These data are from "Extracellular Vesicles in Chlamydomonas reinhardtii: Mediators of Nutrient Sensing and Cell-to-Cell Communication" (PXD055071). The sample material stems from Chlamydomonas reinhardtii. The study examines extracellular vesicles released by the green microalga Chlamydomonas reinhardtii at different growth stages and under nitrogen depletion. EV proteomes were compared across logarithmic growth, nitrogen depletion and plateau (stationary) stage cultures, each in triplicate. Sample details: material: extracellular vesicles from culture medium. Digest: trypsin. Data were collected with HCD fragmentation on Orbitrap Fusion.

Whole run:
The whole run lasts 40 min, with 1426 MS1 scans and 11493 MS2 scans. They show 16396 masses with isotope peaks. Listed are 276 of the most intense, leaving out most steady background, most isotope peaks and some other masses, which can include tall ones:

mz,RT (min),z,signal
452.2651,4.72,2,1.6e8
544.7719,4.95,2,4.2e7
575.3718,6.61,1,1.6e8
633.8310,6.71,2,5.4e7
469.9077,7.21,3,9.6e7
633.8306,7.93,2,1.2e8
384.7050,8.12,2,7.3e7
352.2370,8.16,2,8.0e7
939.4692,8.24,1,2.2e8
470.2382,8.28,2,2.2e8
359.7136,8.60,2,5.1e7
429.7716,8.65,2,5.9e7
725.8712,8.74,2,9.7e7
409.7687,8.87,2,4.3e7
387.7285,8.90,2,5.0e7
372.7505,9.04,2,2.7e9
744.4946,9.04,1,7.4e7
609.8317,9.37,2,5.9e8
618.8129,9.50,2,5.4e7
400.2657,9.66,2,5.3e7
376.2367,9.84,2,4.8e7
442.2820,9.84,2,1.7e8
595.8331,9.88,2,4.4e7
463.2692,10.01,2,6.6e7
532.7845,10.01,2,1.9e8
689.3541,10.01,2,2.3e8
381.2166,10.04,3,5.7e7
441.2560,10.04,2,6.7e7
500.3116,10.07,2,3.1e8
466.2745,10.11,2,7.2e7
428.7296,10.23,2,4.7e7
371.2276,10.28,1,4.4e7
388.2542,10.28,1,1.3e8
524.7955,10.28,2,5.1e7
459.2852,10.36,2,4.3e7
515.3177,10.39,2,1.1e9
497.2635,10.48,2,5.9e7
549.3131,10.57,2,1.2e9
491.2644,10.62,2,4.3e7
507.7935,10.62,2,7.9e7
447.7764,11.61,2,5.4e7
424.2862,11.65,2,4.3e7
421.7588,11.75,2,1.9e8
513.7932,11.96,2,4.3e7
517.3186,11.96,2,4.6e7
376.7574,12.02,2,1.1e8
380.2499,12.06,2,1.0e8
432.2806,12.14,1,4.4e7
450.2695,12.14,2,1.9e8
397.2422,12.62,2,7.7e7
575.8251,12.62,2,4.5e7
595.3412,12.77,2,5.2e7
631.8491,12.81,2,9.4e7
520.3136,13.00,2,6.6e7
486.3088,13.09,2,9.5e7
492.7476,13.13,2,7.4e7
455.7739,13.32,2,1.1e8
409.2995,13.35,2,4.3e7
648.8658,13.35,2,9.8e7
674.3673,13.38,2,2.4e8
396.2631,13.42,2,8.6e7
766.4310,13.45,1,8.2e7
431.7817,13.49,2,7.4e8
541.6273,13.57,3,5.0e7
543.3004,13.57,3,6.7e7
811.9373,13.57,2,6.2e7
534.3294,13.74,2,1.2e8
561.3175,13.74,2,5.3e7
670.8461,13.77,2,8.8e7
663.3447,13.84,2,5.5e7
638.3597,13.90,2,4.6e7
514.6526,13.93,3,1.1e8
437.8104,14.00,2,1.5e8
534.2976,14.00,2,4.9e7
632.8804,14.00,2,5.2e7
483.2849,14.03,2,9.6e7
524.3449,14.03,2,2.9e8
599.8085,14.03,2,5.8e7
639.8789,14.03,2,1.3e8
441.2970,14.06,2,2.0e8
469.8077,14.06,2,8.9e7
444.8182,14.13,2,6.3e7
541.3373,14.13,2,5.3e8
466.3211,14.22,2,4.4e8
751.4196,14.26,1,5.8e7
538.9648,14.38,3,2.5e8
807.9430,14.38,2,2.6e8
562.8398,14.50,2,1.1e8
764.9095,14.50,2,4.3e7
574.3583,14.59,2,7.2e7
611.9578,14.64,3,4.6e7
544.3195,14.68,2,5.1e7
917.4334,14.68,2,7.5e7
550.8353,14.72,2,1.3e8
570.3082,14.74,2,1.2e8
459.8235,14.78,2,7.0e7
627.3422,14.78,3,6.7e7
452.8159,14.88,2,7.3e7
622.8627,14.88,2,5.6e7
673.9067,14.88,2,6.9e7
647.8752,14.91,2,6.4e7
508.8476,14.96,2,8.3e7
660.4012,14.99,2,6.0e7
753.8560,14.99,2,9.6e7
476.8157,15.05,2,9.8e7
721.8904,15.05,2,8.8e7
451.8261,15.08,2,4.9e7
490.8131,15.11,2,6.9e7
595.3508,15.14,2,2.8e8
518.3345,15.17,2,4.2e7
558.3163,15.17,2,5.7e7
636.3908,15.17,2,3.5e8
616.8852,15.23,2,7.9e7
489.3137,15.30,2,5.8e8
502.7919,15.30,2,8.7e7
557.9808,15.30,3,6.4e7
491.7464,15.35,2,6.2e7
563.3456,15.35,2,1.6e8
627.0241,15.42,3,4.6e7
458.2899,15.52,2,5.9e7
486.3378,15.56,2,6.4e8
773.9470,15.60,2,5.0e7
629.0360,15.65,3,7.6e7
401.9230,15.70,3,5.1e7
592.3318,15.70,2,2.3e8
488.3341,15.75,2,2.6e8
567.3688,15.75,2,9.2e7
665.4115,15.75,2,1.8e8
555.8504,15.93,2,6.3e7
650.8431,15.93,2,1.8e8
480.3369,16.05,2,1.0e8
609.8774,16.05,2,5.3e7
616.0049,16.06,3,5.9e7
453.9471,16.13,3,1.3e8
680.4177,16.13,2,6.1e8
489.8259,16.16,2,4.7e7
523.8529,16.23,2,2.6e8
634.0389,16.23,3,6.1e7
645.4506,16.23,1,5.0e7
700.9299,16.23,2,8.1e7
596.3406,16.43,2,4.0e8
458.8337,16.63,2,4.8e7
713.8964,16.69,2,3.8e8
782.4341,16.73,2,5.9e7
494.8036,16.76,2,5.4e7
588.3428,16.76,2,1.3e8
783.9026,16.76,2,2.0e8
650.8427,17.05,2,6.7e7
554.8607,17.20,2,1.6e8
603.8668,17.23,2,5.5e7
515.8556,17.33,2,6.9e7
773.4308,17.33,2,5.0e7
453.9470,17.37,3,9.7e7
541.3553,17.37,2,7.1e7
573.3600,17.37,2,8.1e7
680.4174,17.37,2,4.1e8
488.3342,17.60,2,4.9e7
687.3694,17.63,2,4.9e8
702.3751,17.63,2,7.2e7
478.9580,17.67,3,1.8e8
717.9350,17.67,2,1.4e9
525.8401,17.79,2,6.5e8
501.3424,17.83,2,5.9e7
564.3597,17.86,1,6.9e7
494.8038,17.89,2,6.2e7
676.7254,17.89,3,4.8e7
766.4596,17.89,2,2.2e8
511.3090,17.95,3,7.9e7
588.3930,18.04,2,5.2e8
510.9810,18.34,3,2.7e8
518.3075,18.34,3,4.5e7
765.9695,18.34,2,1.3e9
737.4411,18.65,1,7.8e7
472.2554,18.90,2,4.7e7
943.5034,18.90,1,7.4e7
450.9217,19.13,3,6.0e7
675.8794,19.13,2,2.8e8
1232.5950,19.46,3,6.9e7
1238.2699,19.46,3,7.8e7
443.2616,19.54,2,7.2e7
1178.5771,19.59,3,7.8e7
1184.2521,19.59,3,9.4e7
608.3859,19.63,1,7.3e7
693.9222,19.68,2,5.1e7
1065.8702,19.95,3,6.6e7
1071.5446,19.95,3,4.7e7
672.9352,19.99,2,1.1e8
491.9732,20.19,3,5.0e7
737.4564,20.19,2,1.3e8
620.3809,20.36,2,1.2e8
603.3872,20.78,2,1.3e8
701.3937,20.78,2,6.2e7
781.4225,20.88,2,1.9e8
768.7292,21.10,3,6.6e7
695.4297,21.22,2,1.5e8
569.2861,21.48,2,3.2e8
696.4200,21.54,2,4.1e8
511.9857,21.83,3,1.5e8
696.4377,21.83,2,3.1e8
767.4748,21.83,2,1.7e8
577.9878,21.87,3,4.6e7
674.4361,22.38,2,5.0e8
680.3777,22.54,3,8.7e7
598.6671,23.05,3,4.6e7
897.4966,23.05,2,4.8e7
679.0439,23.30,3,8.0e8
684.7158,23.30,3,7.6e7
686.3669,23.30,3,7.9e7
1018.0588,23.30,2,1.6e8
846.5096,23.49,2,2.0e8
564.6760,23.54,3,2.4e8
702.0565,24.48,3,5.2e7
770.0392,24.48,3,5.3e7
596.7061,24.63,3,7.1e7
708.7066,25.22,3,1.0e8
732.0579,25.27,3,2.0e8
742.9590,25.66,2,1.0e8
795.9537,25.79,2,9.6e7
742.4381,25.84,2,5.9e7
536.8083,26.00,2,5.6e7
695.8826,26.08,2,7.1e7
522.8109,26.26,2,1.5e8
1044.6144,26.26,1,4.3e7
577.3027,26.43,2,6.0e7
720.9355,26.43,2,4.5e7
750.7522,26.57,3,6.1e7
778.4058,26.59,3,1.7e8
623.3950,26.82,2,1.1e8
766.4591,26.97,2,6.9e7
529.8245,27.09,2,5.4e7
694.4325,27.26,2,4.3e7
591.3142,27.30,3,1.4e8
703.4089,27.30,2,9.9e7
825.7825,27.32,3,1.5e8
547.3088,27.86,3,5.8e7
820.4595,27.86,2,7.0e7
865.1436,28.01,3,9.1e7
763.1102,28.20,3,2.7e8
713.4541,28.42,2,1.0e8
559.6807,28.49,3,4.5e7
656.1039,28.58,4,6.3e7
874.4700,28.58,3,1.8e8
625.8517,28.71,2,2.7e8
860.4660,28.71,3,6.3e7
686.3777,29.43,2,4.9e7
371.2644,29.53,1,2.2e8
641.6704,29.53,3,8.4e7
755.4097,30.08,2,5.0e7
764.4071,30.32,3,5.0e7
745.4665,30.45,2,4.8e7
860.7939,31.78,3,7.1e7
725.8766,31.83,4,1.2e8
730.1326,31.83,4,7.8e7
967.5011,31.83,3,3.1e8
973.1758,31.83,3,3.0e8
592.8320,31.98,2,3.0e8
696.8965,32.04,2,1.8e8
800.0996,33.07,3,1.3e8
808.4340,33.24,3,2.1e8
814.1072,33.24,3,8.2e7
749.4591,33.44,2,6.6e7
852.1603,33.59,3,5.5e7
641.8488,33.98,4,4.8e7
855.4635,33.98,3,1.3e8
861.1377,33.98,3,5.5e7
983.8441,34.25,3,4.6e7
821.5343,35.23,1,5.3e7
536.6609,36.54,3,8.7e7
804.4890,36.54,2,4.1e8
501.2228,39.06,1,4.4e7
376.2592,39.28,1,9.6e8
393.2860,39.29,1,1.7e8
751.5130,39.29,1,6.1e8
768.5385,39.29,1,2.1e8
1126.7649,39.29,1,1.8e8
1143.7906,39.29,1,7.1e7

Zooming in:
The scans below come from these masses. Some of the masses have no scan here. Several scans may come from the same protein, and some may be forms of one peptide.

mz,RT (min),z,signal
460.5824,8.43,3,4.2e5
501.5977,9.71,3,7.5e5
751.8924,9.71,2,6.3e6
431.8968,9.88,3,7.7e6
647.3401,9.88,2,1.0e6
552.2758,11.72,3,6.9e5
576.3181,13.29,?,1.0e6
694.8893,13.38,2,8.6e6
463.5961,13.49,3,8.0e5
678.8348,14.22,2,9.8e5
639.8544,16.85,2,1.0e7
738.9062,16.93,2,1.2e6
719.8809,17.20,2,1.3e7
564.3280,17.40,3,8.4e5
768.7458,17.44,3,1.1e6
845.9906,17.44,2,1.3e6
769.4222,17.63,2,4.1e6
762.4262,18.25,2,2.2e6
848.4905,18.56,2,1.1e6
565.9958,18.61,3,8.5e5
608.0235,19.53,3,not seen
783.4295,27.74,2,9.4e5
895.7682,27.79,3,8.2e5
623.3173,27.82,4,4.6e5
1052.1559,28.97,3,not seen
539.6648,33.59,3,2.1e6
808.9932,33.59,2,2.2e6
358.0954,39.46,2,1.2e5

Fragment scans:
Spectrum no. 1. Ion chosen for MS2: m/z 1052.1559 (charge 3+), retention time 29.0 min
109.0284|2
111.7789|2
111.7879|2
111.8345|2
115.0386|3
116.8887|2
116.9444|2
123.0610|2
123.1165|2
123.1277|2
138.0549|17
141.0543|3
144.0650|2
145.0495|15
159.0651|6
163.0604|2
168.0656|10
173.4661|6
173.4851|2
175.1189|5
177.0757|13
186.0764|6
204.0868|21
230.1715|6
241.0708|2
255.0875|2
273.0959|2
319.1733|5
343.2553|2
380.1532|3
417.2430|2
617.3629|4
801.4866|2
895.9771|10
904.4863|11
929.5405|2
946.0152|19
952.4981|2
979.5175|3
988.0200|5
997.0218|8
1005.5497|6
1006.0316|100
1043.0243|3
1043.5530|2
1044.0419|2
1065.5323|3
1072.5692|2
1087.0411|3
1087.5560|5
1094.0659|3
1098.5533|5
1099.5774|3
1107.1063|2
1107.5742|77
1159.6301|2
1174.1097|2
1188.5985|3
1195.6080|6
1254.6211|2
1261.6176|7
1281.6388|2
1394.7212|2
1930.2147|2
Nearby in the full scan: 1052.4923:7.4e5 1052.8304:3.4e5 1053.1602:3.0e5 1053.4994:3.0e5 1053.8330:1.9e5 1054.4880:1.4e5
Interpreted peaks: no assignments
First choice: unassigned

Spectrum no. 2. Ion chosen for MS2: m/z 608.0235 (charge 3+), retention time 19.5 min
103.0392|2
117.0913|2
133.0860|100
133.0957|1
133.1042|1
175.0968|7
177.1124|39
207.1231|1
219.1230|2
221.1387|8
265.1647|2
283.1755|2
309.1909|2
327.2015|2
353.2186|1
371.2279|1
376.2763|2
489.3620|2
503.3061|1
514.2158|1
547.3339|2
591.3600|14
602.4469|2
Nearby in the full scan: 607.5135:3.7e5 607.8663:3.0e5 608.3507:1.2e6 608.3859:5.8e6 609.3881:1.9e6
Interpreted peaks: y1 (376.28)
First choice: [TMT6plex]-RLFSAETVGAAGGK[TMT6plex], 60%

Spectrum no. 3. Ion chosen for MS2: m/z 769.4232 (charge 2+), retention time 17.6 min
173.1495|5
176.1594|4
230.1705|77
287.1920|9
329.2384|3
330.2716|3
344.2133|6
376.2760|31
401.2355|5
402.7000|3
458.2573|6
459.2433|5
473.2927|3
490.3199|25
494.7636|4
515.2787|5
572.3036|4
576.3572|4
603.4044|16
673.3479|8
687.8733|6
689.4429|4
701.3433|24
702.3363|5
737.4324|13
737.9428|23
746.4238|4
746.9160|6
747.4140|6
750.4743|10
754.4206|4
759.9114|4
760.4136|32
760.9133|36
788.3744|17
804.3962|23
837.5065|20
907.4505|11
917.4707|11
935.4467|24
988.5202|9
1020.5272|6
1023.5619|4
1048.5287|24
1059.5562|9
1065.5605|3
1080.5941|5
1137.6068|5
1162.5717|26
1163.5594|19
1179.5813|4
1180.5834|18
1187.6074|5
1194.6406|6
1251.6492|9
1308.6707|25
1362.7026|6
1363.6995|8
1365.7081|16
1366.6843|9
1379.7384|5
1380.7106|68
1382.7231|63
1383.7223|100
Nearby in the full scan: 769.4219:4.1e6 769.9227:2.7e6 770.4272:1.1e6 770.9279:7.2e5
Interpreted peaks: whole tag (230.17), precursor-NH3²⁺ (760.91), precursor-H2O²⁺ (760.41), y1 (376.28), b11 (1162.57), y2 (490.32), b10 (1048.53), b9 (935.45), b7 (701.34), y5 (837.51), b8 (788.37), y3 (603.40), a9 (907.45), y4 (750.47), y11 (1251.65), b1 (287.19), a7 (673.35), y10 (1194.64), b2 (344.21), a10 (1020.53), b4 (458.26), y8 (1080.59), b3 (401.24), b5 (515.28), y9 (1137.61), y7 (1023.56), b6 (572.30), y2-NH3 (473.29)
First choice: [TMT6plex]-GGGGGGESFLNK[TMT6plex], 99%

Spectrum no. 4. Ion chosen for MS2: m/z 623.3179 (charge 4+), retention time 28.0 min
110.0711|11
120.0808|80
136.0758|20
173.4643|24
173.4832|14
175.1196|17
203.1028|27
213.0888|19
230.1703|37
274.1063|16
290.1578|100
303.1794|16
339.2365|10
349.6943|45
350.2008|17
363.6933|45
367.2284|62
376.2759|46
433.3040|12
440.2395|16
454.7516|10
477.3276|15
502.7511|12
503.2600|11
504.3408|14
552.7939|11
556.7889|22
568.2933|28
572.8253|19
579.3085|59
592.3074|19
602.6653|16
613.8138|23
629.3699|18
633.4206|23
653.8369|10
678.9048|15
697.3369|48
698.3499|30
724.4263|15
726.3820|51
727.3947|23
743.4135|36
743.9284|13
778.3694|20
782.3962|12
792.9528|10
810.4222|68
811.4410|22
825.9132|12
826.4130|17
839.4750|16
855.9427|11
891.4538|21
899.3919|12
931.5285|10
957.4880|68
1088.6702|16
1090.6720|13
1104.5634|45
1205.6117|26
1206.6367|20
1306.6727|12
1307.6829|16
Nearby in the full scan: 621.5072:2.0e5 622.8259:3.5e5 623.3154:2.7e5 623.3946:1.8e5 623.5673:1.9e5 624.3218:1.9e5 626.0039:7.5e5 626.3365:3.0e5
Interpreted peaks: b3²⁺ (290.16), F immonium (120.08), y7 (957.49), y6 (810.42), b1 (367.23), b3 (579.31), b4 (726.38), y5 (697.34), b4²⁺ (363.69), y8 (1104.56), whole tag (230.17), y4 (568.29), int(TT) (203.10), y9 (1205.61), b8²⁺ (556.79), b9²⁺ (592.31), int(PD) (213.09), y14²⁺ iso1 (826.41), y1 (175.12), b5 (839.48), int(SGE) (274.11), y3 (440.24), y10 iso1 (1307.68), y2 (303.18), y14²⁺ (825.91), y10 (1306.67), y13²⁺ (782.40), y8²⁺ (552.79), H immonium (110.07), a1 (339.24), b6-H2O²⁺ (454.75), y10²⁺ (653.84)
First choice: [TMT6plex]-HPDFLSGEATTFFIEQHQR selected as M+1, 99%

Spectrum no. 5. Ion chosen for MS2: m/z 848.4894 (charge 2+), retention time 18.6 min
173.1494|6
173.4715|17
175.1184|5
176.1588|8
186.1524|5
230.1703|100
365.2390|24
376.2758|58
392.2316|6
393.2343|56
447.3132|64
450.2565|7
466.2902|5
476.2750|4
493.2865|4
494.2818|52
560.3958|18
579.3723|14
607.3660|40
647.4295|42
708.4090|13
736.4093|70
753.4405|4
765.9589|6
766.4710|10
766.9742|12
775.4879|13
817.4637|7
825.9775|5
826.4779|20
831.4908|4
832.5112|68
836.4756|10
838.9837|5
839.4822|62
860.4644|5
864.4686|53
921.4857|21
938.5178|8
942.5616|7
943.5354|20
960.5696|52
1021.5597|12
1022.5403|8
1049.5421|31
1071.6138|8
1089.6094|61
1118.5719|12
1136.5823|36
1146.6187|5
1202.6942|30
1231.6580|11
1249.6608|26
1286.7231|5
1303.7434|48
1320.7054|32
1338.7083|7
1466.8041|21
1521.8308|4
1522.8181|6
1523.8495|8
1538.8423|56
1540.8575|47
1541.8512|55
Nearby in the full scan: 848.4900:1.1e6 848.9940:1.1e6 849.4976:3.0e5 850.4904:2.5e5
Interpreted peaks: whole tag (230.17), b4 (736.41), y6 (832.51), y2 (447.31), precursor-H2O²⁺ (839.48), y8 (1089.61), y1 (376.28), b1 (393.23), b5 (864.47), b2 (494.28), y7 (960.57), y10 (1303.74), y4 (647.43), b3 (607.37), b8 (1136.58), b10 (1320.71), b7 (1049.54), y9 (1202.69), b9 (1249.66), a1 (365.24), b6 (921.49), y7-NH3 (943.54), y3 (560.40), a3 (579.37), a4 (708.41), y5 (775.49), b8-H2O (1118.57), a7 (1021.56), b9-H2O (1231.66), a5 (836.48), y7-H2O (942.56), a2 (466.29), y10-NH3 (1286.72), b2-H2O (476.28)
First choice: [TMT6plex]-YTIEQGQSIAK[TMT6plex], 99%

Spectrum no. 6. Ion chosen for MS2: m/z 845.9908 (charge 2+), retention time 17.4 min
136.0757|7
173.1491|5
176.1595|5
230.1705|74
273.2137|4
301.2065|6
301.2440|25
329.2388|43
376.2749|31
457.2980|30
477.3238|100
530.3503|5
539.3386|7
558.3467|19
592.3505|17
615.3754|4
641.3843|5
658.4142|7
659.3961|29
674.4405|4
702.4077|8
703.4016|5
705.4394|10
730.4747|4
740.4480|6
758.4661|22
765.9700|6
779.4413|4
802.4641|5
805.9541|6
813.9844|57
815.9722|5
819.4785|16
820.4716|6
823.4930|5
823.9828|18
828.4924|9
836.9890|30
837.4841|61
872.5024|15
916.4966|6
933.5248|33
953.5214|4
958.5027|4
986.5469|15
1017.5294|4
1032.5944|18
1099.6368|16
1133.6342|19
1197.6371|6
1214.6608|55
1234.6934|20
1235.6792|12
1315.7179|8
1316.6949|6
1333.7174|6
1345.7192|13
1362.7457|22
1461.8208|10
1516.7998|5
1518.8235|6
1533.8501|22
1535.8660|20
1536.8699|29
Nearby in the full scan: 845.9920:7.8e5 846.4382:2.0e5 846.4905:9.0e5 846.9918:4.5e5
Interpreted peaks: y2 (477.32), whole tag (230.17), precursor-NH3²⁺ (837.48), b9 (1214.66), b1 (329.24), y6 (933.52), y1 (376.27), precursor-H2O²⁺ (836.99), b2 (457.30), b4 (659.40), a1 (301.24), y10 (1362.75), b5 (758.47), y9 (1234.69), y8 (1133.63), b3 (558.35), y7 (1032.59), y3 (592.35), b8 (1099.64), y5 (819.48), b6 (872.50), b7 (986.55), y10-NH3 (1345.72), y4 (705.44), b10 (1315.72), y6-NH3 (916.50), b5-H2O (740.45), b9-NH3 (1197.64), y5-NH3 (802.46), a3 (530.35), b4-H2O (641.38)
First choice: [TMT6plex]-VQTTVNNLDTK[TMT6plex], 99%

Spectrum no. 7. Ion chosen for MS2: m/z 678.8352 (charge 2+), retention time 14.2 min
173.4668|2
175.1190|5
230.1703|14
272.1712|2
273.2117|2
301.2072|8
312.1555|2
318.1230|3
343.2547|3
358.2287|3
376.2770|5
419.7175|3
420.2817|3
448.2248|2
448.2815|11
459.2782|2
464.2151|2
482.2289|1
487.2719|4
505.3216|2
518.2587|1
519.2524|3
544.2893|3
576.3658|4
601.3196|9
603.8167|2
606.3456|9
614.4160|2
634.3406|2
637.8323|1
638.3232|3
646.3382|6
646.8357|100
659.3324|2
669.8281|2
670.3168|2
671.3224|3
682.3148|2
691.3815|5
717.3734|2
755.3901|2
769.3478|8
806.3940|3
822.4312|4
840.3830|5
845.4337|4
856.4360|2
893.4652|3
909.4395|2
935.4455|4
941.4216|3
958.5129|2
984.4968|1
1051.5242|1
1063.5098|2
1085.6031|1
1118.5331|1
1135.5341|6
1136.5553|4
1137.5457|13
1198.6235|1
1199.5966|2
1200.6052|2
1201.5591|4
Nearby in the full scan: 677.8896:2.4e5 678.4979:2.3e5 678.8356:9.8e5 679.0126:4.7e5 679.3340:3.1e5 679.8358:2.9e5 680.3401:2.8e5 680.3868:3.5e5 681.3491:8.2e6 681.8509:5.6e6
Interpreted peaks: precursor-CH4SO²⁺ (646.84), whole tag (230.17), a3 (606.35), y1 (175.12), b6-CH4SO (845.43), b2 (487.27), y8-CH4SO (935.45), y7-CH4SO (806.39), y2-NH3 (318.12), b1 (358.23), b3 (634.34), b4-CH4SO (717.37), precursor-H2O²⁺ (669.83), precursor-NH3²⁺ (670.32), b6 (909.44), a2 (459.28), y6-CH4SO (659.33)
First choice: [TMT6plex]-QEFM[Oxidation]AGLC[Carbamidomethyl]R, 70%

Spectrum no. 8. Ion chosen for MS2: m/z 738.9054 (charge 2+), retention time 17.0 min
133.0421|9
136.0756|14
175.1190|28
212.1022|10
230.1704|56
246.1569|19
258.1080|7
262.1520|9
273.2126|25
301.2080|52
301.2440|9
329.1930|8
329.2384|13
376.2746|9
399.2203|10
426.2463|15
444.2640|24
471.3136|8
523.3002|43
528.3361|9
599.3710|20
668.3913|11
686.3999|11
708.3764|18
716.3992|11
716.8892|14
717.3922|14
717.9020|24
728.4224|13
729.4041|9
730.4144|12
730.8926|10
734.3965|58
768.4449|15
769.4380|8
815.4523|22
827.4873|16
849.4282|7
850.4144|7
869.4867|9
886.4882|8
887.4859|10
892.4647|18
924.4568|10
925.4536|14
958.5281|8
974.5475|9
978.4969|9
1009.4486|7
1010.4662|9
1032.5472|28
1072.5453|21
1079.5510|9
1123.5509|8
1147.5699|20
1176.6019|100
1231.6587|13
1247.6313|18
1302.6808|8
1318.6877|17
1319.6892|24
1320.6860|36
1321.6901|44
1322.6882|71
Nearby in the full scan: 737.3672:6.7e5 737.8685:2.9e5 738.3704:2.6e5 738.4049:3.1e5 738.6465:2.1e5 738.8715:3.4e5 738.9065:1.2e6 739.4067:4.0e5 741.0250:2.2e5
Interpreted peaks: y11 (1176.60), whole tag (230.17), b1 (301.21), y1 (175.12), a1 (273.21), y2 (246.16), b7 (827.49), b6 (728.42), b10 (1231.66), b8 (974.55), y9 (978.50), y10 (1079.55), a3 (471.31), b11 (1302.68)
First choice: [TMT6plex]-APTGTAVFQEAR, 99%

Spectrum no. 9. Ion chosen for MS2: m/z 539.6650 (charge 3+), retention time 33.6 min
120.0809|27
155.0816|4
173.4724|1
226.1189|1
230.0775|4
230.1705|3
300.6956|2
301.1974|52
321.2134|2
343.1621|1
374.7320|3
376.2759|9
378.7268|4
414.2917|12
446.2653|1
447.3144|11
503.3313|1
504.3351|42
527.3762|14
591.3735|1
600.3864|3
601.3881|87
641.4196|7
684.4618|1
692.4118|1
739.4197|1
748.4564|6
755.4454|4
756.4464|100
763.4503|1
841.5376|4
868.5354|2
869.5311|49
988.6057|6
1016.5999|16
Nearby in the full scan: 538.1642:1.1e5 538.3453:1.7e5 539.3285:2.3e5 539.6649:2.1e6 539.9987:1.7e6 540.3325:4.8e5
Interpreted peaks: b5 (756.45), y4 (601.39), y4²⁺ (301.20), b6 (869.53), y3 (504.34), F immonium (120.08), b7 (1016.60), b3 (527.38), b2 (414.29), y2 (447.31), y1 (376.28), b4 (641.42), a7 (988.61), y5 (748.46), int(PG) (155.08), a6 (841.54), int(ND) (230.08), y5²⁺ (374.73), whole tag (230.17), int(PGA) (226.12), b5-NH3 (739.42), int(IND) (343.16)
First choice: [TMT6plex]-ALINDLFPGAK[TMT6plex], 99%

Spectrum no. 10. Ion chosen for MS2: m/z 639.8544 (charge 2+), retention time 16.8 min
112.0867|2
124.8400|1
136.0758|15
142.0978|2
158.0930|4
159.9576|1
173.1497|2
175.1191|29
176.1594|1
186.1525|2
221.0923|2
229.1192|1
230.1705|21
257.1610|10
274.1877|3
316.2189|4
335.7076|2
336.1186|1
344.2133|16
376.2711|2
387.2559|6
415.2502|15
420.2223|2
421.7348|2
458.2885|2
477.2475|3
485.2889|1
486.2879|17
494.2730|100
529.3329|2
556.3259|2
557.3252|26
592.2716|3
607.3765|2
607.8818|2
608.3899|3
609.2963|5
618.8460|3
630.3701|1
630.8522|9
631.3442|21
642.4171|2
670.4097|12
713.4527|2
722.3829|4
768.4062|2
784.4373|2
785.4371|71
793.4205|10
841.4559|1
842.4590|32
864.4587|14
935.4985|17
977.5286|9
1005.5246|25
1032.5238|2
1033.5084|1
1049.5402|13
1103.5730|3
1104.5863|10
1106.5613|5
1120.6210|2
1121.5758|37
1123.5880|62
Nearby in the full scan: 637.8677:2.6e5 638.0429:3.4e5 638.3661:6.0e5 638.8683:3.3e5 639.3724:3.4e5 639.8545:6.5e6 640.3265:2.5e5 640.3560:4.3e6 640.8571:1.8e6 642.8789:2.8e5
Interpreted peaks: y4 (494.27), b6 (785.44), b7 (842.46), y1 (175.12), b4 (557.33), b8 (1005.52), whole tag (230.17), precursor-NH3²⁺ (631.34), y9 (935.50), b3 (486.29), b1 (344.21), Y immonium (136.08), b2 (415.25), y8 (864.46), b5 (670.41), y2-NH3 (257.16), y7 (793.42), b9 (1104.59), a8 (977.53), precursor-H2O²⁺ (630.85), a2 (387.26), y5 (609.30), a1 (316.22), y1-NH3 (158.09), y6 (722.38), y4-NH3 (477.25), y2 (274.19), y5-NH3 (592.27), b6-NH3 (768.41), int(GY) (221.09), a3 (458.29), y3-NH3 (420.22), a4 (529.33), R-NH3 immonium (112.09), a5 (642.42), int(DGY) (336.12), int(LD) (229.12)
First choice: [TMT6plex]-NAAALDGYVR, 99%

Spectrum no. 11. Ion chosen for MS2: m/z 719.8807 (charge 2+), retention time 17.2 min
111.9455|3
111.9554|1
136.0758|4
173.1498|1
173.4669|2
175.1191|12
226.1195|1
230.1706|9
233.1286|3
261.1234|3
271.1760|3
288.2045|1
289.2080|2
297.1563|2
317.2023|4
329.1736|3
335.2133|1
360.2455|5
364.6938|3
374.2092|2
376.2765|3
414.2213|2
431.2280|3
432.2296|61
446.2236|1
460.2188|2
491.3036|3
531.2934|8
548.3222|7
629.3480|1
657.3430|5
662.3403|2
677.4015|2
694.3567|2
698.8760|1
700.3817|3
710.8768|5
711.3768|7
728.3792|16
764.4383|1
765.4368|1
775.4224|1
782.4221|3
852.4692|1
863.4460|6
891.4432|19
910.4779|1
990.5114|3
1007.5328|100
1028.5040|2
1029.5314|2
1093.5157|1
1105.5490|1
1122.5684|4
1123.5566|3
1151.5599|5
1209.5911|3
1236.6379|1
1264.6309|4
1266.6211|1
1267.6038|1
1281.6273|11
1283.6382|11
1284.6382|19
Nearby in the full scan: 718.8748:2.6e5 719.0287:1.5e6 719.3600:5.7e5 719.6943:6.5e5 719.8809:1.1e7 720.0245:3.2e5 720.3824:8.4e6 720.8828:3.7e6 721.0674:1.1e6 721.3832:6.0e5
Interpreted peaks: y8 (1007.53), b2 (432.23), b6 (891.44), b5 (728.38), y1 (175.12), whole tag (230.17), y4-NH3 (531.29), y5 (711.38), y4 (548.32), a6 (863.45), b4 (657.34), precursor-H2O²⁺ (710.88), b8 (1151.56), b1 (317.20), Y immonium (136.08), y9 (1122.57), b9 (1264.63), int(YP) (261.12), y6 (782.42), a5 (700.38), y2-NH3 (271.18), y8-NH3 (990.51), int(YP-CO) (233.13), a1 (289.21), y5-NH3 (694.36), int(PQAY) (460.22), b2-H2O (414.22), int(PQA) (297.16), int(PYL) (374.21), y7 (910.48), a4 (629.35), y2 (288.20), int(PQ) (226.12)
First choice: [TMT6plex]-SDPQAYPYLR, 99%

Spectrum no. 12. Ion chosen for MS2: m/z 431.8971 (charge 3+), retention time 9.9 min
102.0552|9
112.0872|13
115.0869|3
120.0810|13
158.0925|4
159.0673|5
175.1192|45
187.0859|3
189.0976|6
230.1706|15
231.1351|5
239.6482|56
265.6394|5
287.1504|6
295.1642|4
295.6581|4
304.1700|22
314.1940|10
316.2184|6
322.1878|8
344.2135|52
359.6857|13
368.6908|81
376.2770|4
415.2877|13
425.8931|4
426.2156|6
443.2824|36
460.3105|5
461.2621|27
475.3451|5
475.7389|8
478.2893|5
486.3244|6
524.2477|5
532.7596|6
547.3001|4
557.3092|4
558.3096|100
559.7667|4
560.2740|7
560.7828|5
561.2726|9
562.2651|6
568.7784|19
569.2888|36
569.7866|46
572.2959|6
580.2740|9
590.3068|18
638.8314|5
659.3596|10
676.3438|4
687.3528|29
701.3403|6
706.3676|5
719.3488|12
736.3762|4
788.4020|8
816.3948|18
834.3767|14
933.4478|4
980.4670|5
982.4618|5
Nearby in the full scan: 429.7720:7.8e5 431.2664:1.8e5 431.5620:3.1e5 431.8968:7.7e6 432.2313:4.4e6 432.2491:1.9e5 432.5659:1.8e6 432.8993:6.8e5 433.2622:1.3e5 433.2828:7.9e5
Interpreted peaks: b3 (558.31), y5²⁺ (368.69), y3²⁺ (239.65), b1 (344.21), y1 (175.12), b2 (443.28), b4 (687.35), y3-NH3 (461.26), y4²⁺ (304.17), y4-NH3 (590.31), b5 (816.39), whole tag (230.17), y6-NH3 (834.38), y5-H2O²⁺ (359.69), a2 (415.29), F immonium (120.08), R-NH3 immonium (112.09), y5-NH3 (719.35), y2-NH3 (314.19), a4 (659.36), E immonium (102.06), a5 (788.40), y7²⁺ (475.74), int(EEFR) (562.27), a1 (316.22), y3 (478.29), y3-NH3²⁺ (231.14), y4-H2O²⁺ (295.16), y1-NH3 (158.09), y7-NH3 (933.45), y4-NH3²⁺ (295.66), y5 (736.38), precursor-H2O³⁺ (425.89)
First choice: [TMT6plex]-NVDEEFRR, 99%

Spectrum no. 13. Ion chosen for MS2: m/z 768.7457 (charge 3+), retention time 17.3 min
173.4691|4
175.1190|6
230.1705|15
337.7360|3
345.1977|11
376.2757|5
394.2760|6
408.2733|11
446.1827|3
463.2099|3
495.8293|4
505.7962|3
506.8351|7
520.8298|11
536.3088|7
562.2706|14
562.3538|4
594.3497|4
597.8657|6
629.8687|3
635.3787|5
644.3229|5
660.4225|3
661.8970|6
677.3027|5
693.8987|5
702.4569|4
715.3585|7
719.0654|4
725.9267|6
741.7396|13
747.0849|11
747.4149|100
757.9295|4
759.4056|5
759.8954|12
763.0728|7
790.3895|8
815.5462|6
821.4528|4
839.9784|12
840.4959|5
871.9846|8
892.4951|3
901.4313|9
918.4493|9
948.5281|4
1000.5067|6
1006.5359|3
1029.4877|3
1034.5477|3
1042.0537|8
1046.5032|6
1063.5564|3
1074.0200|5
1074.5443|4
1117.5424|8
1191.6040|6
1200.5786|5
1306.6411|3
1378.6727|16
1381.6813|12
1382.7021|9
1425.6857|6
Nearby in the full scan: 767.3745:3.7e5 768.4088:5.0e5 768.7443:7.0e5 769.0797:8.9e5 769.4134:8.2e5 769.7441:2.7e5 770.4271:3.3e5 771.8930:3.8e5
Interpreted peaks: precursor-CH4SO³⁺ (747.41), whole tag (230.17), y4 (562.27), b3²⁺ (408.27), b5²⁺ (520.83), b1 (345.20), y7 (918.45), y7-NH3 (901.43), b11²⁺ (871.98), y6 (790.39), y9 (1117.54), precursor-NH3³⁺ (763.07), y1 (175.12), b3 (815.55), y12-CH4SO (1425.69), y8 (1046.50), y5 (677.30), b8²⁺ (693.90), y10-CH4SO (1200.58), b9²⁺ (757.93), b2 (702.46), b6²⁺ (594.35), b7²⁺ (629.87), y8-NH3 (1029.49), y3-NH3 (446.18), y3 (463.21)
First choice: [TMT6plex]-DK[TMT6plex]LPQM[Oxidation]AQQLDVC[Carbamidomethyl]QR, 99%
Further peaks fit a co-eluting peptide: [TMT6plex]-DGAGNAWVC[Carbamidomethyl]K[TMT6plex], charge 2, m/z 768.41; its peaks: y1 (376.28), y2 (536.31), y3 (635.38), b5 (644.32), b6 (715.36), y4 (821.45), y5 (892.50), b8 (1000.51), y6 (1006.54), y7 (1063.56)

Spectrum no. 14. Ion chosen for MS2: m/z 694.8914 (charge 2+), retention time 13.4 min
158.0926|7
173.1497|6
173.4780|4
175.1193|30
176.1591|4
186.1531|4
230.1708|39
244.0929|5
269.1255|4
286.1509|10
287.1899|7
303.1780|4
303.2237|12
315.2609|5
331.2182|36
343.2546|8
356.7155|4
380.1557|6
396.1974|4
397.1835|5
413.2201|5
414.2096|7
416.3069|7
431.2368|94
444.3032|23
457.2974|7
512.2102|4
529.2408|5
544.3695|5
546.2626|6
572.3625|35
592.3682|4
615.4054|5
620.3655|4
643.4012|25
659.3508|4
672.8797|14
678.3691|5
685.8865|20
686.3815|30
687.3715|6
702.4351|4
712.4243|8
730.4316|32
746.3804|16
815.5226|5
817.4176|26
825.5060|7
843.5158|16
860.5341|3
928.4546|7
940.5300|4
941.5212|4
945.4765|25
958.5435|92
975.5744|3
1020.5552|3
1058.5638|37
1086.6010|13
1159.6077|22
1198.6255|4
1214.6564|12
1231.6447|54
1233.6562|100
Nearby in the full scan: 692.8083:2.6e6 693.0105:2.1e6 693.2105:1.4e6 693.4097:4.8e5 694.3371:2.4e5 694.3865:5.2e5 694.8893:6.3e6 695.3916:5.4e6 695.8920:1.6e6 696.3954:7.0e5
Interpreted peaks: y3 (431.24), b7 (958.54), whole tag (230.17), y9 (1058.56), b1 (331.22), b3 (572.36), b5 (730.43), precursor-NH3²⁺ (686.38), y1 (175.12), y7 (817.42), y8 (945.48), b4 (643.40), b2 (444.30), precursor-H2O²⁺ (685.89), b6 (843.52), y6 (746.38), b8 (1086.60), a1 (303.22), b9 (1214.66), y2-NH3 (286.15), b5-H2O (712.42), a2 (416.31), y3-NH3 (414.21), y8-NH3 (928.45), b6-H2O (825.51), y1-NH3 (158.09), y4 (546.26), a6 (815.52), a4 (615.41), y4-NH3 (529.24), a3 (544.37), int(DQ) (244.09), y5 (659.35), b7-NH3 (941.52), y2 (303.18), b7-H2O (940.53), a5 (702.44)
First choice: [TMT6plex]-TLQASLDQQR, 99%

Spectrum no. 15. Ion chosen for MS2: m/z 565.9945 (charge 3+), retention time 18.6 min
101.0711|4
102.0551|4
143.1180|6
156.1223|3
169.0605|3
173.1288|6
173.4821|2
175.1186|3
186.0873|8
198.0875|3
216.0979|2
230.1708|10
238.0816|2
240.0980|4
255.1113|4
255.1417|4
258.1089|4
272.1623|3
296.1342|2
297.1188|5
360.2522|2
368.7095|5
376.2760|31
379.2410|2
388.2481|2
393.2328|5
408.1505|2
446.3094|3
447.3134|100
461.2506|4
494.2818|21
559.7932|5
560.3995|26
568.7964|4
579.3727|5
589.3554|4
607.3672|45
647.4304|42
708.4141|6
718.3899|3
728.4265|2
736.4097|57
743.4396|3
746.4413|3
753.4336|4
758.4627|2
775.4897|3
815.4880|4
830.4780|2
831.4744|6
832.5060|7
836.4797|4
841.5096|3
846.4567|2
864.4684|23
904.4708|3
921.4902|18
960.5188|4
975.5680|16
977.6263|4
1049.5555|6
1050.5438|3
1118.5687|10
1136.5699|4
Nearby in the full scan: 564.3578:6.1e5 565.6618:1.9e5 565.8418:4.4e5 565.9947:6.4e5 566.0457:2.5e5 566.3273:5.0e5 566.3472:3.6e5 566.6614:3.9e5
Same neutral mass as scan 5, in a different charge state and at about the same time. The peaks in common include scan 5's b6, b7, y1, y2, y3, y4, y5 and y6.
Interpreted peaks: y2 (447.31), b4 (736.41), b3 (607.37), y4 (647.43), y1 (376.28), y3 (560.40), b5 (864.47), b2 (494.28), b6 (921.49), whole tag (230.17), b8-H2O (1118.57), int(QG) (186.09), y6 (832.51), b7 (1049.56), a4 (708.41), b1 (393.23), a3 (579.37), int(EQ-H2O) (240.10), E immonium (102.06), Q immonium (101.07), int(EQ) (258.11), b3-H2O (589.36), y6-NH3 (815.49), int(QS-H2O) (198.09), y5 (775.49), int(SIA) (272.16), b6-NH3 (904.47), y5-NH3 (758.46), b5-H2O (846.46), y5-H2O²⁺ (379.24), int(QS) (216.10), y5²⁺ (388.25)
First choice: [TMT6plex]-YTIEQGQSIAK[TMT6plex], 99%

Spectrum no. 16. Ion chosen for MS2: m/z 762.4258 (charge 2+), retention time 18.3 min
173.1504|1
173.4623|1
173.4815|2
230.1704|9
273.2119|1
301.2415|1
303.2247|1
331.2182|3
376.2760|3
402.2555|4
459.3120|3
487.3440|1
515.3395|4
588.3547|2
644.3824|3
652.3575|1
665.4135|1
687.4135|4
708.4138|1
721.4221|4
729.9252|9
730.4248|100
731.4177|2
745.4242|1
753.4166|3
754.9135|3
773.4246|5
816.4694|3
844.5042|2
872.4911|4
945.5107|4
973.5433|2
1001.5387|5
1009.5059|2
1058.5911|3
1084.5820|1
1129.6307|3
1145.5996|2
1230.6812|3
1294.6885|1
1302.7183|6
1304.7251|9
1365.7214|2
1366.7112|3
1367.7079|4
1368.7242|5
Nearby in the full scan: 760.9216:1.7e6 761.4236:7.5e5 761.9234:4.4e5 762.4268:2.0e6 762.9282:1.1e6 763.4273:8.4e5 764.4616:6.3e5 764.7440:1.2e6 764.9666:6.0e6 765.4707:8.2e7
Interpreted peaks: precursor-CH4SO²⁺ (730.42), whole tag (230.17), b5 (773.42), b7 (1001.54), y6-CH4SO (945.51), b6 (872.49), b2 (402.26), b3 (515.34), precursor-H2O²⁺ (753.42), b4 (644.38), y1 (376.28), y2-CH4SO (459.31), b1 (331.22), y8-CH4SO (1129.63), y7-CH4SO (1058.59), y5-CH4SO (816.47), y3-CH4SO (588.35), y6 (1009.51), a7 (973.54), a6 (844.50), a3 (487.34), a1 (303.22), y3 (652.36)
First choice: [TMT6plex]-TAIEEVEM[Oxidation]K[TMT6plex], 99%

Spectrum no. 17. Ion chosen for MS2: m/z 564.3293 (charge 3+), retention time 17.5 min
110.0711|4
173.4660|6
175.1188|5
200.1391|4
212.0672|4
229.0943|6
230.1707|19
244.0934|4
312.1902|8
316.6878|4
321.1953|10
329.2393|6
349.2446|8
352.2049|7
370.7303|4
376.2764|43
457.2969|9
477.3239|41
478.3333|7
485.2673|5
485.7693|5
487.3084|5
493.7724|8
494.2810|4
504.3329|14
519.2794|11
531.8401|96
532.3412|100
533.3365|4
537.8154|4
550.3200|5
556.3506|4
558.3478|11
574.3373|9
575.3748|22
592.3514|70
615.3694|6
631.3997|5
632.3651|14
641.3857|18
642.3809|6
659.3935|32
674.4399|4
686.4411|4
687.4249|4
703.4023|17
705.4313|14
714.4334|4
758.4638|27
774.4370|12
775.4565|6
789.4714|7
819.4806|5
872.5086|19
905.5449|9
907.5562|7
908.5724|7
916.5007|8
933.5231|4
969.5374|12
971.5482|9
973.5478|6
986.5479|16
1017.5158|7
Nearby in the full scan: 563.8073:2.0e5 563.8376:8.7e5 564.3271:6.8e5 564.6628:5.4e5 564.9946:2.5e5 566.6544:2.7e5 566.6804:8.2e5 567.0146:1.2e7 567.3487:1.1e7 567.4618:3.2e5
Same neutral mass as scan 6, in a different charge state and at about the same time. Shared peaks include that scan's b6, b7, y1, y2, y3, y4, y5 and y6.
Interpreted peaks: y3 (592.35), y1 (376.28), y2 (477.32), b4 (659.39), b5 (758.46), b6 (872.51), whole tag (230.17), b4-H2O (641.39), b7 (986.55), y4 (705.43), b3 (558.35), b2 (457.30), y3-H2O (574.34), y6-NH3 (916.50), int(NN) (229.09), b1 (329.24), y5 (819.48), a4 (631.40), y6 (933.52), y4-H2O (687.42)
First choice: [TMT6plex]-VQTTVNNLDTK[TMT6plex], 99%

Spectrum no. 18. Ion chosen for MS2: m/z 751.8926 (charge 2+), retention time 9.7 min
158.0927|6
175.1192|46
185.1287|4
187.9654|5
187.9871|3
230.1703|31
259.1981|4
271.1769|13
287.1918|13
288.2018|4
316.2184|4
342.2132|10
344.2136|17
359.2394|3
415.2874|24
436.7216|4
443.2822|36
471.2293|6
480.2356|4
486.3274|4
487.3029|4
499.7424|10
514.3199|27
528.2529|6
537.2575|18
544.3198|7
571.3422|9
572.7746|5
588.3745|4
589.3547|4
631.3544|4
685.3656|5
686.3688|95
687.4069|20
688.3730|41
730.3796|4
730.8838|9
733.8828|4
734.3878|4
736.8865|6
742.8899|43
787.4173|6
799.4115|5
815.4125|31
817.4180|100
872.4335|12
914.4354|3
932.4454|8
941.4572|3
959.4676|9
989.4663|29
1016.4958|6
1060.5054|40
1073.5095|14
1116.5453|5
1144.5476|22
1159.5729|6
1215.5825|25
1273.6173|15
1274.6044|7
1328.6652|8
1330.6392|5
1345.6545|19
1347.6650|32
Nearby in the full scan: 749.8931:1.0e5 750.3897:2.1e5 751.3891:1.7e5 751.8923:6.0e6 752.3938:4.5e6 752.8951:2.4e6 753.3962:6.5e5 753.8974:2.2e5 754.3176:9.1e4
Interpreted peaks: y9 (817.42), b6 (686.37), y1 (175.12), precursor-H2O²⁺ (742.89), y8 (688.37), y12 (1060.51), b3 (443.28), whole tag (230.17), b7 (815.41), y11 (989.47), b4 (514.32), b13 (1215.58), a3 (415.29), b12 (1144.55), b2 (344.21), b11 (1073.51), y2-NH3 (271.18), b1 (287.19), b8 (872.43), y3-NH3 (342.21), b5 (571.34), b9 (959.47), y10 (932.45), b14 (1328.67), y6 (544.32), y1-NH3 (158.09), a7 (787.42), y13 (1159.57), b10 (1016.50), a12 (1116.55), y9-H2O (799.41), y2 (288.20), a4 (486.33), a1 (259.20), a2 (316.22), int(AL) (185.13), y5 (487.30), y7 (631.35), b9-H2O (941.46), y3 (359.24), y10-H2O (914.44)
First choice: [TMT6plex]-GGVAGDEGSGGAALR, 99%

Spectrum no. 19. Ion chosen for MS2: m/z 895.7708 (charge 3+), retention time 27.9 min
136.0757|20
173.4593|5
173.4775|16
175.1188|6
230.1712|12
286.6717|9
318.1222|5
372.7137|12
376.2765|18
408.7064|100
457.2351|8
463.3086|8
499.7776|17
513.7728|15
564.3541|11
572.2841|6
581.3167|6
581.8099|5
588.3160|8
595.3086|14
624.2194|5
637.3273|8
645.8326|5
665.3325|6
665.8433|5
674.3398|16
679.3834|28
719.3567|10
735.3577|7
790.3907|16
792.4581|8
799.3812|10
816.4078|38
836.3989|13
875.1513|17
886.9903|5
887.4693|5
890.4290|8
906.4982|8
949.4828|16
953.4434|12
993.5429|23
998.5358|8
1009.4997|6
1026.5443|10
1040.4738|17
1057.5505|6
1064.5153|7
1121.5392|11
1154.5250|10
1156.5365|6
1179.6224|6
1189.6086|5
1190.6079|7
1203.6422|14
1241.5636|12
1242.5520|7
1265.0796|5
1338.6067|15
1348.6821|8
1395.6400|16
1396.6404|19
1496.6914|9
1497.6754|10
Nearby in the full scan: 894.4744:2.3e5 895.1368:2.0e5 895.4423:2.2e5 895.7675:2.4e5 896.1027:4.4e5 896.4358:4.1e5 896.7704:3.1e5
Interpreted peaks: b5²⁺ (408.71), b5 (816.41), Y immonium (136.08), y12 iso1 (1396.64), y8 (1040.47), b10²⁺ (674.34), y12 (1395.64), y6 (790.39), b7²⁺ (513.77), y11 (1338.61), b8²⁺ (595.31), whole tag (230.17), y7 (953.44), y10 (1241.56), y5 (719.36), b7 (1026.54), b5-NH3 (799.38), y9 (1154.53), y13 (1496.69), b3²⁺ (286.67), b6²⁺ (457.24), b9-NH3²⁺ (637.33), b8 iso1 (1190.61), y1 (175.12), b10-H2O²⁺ (665.33), y4 (572.28), b9²⁺ (645.83), b8 (1189.61)
First choice: [TMT6plex]-ARDEDPLYTGPSNSYAFFSYR, 90%

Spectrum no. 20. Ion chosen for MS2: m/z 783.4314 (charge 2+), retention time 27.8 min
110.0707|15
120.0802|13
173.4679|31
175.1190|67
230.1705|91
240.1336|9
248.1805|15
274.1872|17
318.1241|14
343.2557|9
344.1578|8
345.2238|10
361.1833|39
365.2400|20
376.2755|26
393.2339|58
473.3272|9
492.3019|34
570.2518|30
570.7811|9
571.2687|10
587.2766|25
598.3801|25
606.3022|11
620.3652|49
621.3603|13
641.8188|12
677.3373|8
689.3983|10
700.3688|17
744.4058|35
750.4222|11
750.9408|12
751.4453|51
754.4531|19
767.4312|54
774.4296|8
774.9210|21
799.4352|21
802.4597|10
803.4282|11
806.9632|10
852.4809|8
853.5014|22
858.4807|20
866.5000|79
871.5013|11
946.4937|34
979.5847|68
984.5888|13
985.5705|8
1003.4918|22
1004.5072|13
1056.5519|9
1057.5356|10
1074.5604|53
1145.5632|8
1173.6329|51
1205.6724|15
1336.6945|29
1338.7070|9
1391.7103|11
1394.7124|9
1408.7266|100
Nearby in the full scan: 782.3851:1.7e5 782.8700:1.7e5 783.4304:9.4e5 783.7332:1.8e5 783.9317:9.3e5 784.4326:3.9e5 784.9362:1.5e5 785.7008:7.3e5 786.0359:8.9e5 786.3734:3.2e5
Interpreted peaks: whole tag (230.17), b5 (866.50), b6 (979.58), y1 (175.12), b1 (393.23), b4 (767.43), y9 (1074.56), y10 (1173.63), b3 (620.37), y3 (361.18), b2 (492.30), y8 (946.49), y5-NH3 (570.25), y5 (587.28), y7 (799.44), precursor-NH3²⁺ (774.92), a1 (365.24), y6 (700.37), b8 (1205.67), F immonium (120.08), y9-NH3 (1057.54), y9-H2O (1056.55), precursor-H2O²⁺ (774.43), y3-NH3 (344.16)
First choice: [TMT6plex]-YVQFVLPEGER, 99%

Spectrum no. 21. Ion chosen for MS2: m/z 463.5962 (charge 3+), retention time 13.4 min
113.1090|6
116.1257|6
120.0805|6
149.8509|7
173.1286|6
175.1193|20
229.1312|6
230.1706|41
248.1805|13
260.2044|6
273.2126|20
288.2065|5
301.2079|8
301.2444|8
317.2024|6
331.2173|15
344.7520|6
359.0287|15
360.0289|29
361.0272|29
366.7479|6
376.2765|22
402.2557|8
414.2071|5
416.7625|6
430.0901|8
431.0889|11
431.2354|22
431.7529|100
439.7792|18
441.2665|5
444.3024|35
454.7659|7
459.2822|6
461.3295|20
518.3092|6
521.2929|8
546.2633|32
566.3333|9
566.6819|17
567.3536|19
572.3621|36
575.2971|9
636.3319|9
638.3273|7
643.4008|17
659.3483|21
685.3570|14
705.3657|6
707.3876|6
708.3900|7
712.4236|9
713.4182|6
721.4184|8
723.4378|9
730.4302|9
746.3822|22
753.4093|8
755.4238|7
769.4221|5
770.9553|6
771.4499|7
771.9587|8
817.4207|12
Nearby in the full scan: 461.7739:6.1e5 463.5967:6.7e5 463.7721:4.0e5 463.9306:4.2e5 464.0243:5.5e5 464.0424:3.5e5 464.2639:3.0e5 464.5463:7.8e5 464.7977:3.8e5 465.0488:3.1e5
Same neutral mass as scan 14, at another charge and at about the same time. Shared peaks include scan 14's b4, b5, y1, y3, y4, y5, y6 and y7.
Interpreted peaks: whole tag (230.17), b3 (572.36), b2 (444.30), y4 (546.26), y3 (431.24), y6 (746.38), y5 (659.35), y1 (175.12), b4 (643.40), b1 (331.22), y7 (817.42), b5-H2O (712.42), b5 (730.43), y3-NH3 (414.21)
First choice: [TMT6plex]-TLQASLDQQR, 99%

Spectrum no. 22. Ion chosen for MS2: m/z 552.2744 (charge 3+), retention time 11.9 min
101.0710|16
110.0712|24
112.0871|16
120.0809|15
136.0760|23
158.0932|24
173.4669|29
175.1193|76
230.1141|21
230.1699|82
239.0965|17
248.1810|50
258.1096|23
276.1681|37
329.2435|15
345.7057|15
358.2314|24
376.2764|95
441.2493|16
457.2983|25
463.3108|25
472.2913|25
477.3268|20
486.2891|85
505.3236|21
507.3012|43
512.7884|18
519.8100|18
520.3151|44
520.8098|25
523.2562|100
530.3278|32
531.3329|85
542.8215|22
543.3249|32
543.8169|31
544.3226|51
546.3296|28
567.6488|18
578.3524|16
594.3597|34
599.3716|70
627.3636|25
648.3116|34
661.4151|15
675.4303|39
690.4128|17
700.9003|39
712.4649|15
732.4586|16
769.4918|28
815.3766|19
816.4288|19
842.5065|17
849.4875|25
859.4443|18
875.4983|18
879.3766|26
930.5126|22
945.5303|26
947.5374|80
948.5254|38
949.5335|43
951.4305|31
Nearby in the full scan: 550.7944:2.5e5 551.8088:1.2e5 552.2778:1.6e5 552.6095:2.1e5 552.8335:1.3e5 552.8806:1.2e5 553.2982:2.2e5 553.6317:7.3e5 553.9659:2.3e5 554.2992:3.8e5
Interpreted peaks: b2 (486.29), whole tag (230.17), y1 (175.12), b3 (599.37), y2 (276.17), b5 (769.49), y1-NH3 (158.09), b1 (358.23), R-NH3 immonium (112.09), Q immonium (101.07), b4 (712.46)
First choice: [TMT6plex]-QQLLGSM[Oxidation]NM[Oxidation]DTR, 70%

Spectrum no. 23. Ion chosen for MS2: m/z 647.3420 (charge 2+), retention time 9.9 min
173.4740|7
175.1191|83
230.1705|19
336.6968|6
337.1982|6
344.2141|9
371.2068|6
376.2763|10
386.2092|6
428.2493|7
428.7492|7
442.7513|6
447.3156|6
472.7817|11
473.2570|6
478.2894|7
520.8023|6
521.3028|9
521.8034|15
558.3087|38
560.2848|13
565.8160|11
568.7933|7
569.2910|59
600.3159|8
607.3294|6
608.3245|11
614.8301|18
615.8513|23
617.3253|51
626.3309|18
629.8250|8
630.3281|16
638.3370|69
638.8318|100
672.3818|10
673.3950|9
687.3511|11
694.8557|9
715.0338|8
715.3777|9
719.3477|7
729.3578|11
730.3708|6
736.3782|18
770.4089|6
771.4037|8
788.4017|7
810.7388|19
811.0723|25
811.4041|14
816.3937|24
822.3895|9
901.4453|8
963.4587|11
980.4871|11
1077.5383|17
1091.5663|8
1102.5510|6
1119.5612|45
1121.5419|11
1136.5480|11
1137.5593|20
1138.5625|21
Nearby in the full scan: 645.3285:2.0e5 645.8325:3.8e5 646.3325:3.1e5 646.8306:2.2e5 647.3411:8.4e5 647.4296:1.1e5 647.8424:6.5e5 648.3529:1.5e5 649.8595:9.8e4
Same neutral mass as scan 12, at another charge and at about the same time. The peaks in common include scan 12's b1, b3, b4, b5, y1, y3 and y5.
Interpreted peaks: precursor-NH3²⁺ (638.83), y1 (175.12), precursor-H2O²⁺ (638.34), b7 (1119.56), b3 (558.31), b5 (816.39), whole tag (230.17), y5 (736.38), b7²⁺ (560.28), b4 (687.35), b6 (963.46), b1 (344.21), a7 (1091.57), y3 (478.29), a5 (788.40), y5-NH3 (719.35), y4 (607.33)
First choice: [TMT6plex]-NVDEEFRR, 98%

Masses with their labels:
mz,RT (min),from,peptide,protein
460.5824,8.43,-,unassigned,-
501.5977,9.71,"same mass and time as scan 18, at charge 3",[TMT6plex]-GGVAGDEGSGGAALR,DHC1B
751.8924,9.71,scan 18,[TMT6plex]-GGVAGDEGSGGAALR,DHC1B
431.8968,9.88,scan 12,[TMT6plex]-NVDEEFRR,DHC1B
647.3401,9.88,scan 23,[TMT6plex]-NVDEEFRR,DHC1B
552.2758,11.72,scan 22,[TMT6plex]-QQLLGSM[Oxidation]NM[Oxidation]DTR (uncertain),"DHC1B, if the peptide is right"
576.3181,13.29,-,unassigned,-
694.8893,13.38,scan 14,[TMT6plex]-TLQASLDQQR,DHC1B
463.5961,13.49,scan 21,[TMT6plex]-TLQASLDQQR,DHC1B
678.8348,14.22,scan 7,[TMT6plex]-QEFM[Oxidation]AGLC[Carbamidomethyl]R (uncertain),"DHC1B, if the peptide is right"
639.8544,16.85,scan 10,[TMT6plex]-NAAALDGYVR,DHC1B
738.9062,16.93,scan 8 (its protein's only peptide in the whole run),[TMT6plex]-APTGTAVFQEAR,Uncharacterized protein (A0A2K3DGQ3) (rests on one peptide)
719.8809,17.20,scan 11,[TMT6plex]-SDPQAYPYLR,SRCR domain-containing protein (A0A2K3DT68)
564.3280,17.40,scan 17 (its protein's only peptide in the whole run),[TMT6plex]-VQTTVNNLDTK[TMT6plex],T-complex protein 1 subunit eta (A0A2K3E6E9) (rests on one peptide)
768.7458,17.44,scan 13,[TMT6plex]-DK[TMT6plex]LPQM[Oxidation]AQQLDVC[Carbamidomethyl]QR,DHC1B
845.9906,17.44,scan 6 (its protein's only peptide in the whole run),[TMT6plex]-VQTTVNNLDTK[TMT6plex],T-complex protein 1 subunit eta (A0A2K3E6E9) (rests on one peptide)
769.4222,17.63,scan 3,[TMT6plex]-GGGGGGESFLNK[TMT6plex],SRCR domain-containing protein (A0A2K3DT68)
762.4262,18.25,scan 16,[TMT6plex]-TAIEEVEM[Oxidation]K[TMT6plex],DHC1B
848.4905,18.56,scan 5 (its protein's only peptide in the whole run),[TMT6plex]-YTIEQGQSIAK[TMT6plex],PTB2 (rests on one peptide)
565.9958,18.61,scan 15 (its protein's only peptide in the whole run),[TMT6plex]-YTIEQGQSIAK[TMT6plex],PTB2 (rests on one peptide)
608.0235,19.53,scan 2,[TMT6plex]-RLFSAETVGAAGGK[TMT6plex] (uncertain),"DHC1B, if the peptide is right"
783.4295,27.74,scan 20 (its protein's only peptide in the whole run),[TMT6plex]-YVQFVLPEGER,DNA-directed RNA polymerase RBP11-like dimerisation domain-containing protein (A8HRP7) (rests on one peptide)
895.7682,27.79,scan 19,[TMT6plex]-ARDEDPLYTGPSNSYAFFSYR,DHC1B
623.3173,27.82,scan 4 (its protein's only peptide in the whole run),[TMT6plex]-HPDFLSGEATTFFIEQHQR selected as M+1,Uncharacterized protein (A0A2K3DMK8) (rests on one peptide)
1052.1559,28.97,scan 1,unassigned,-
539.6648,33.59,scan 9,[TMT6plex]-ALINDLFPGAK[TMT6plex],DHC1B
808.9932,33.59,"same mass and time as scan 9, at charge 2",[TMT6plex]-ALINDLFPGAK[TMT6plex],DHC1B
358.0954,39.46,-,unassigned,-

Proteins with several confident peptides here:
- Scans 3 and 11: 2 peptides of SRCR domain-containing protein (CHLRE_05g240700v5, A0A2K3DT68). These scans cover residues 579-588 and 1466-1477 of its 1803 residues.
- Scans 9, 10, 12, 13, 14, 16, 18, 19, 21 and 23: 8 peptides of Cytoplasmic dynein 2 heavy chain 1 (DHC1B, Q9SMH5). These scans cover residues 559-573, 720-729, 1433-1440, 1462-1476, 1975-1985, 2778-2798, 2976-2984 and 3499-3508 of its 4334 residues. Scans 2, 7 and 22 may belong here too.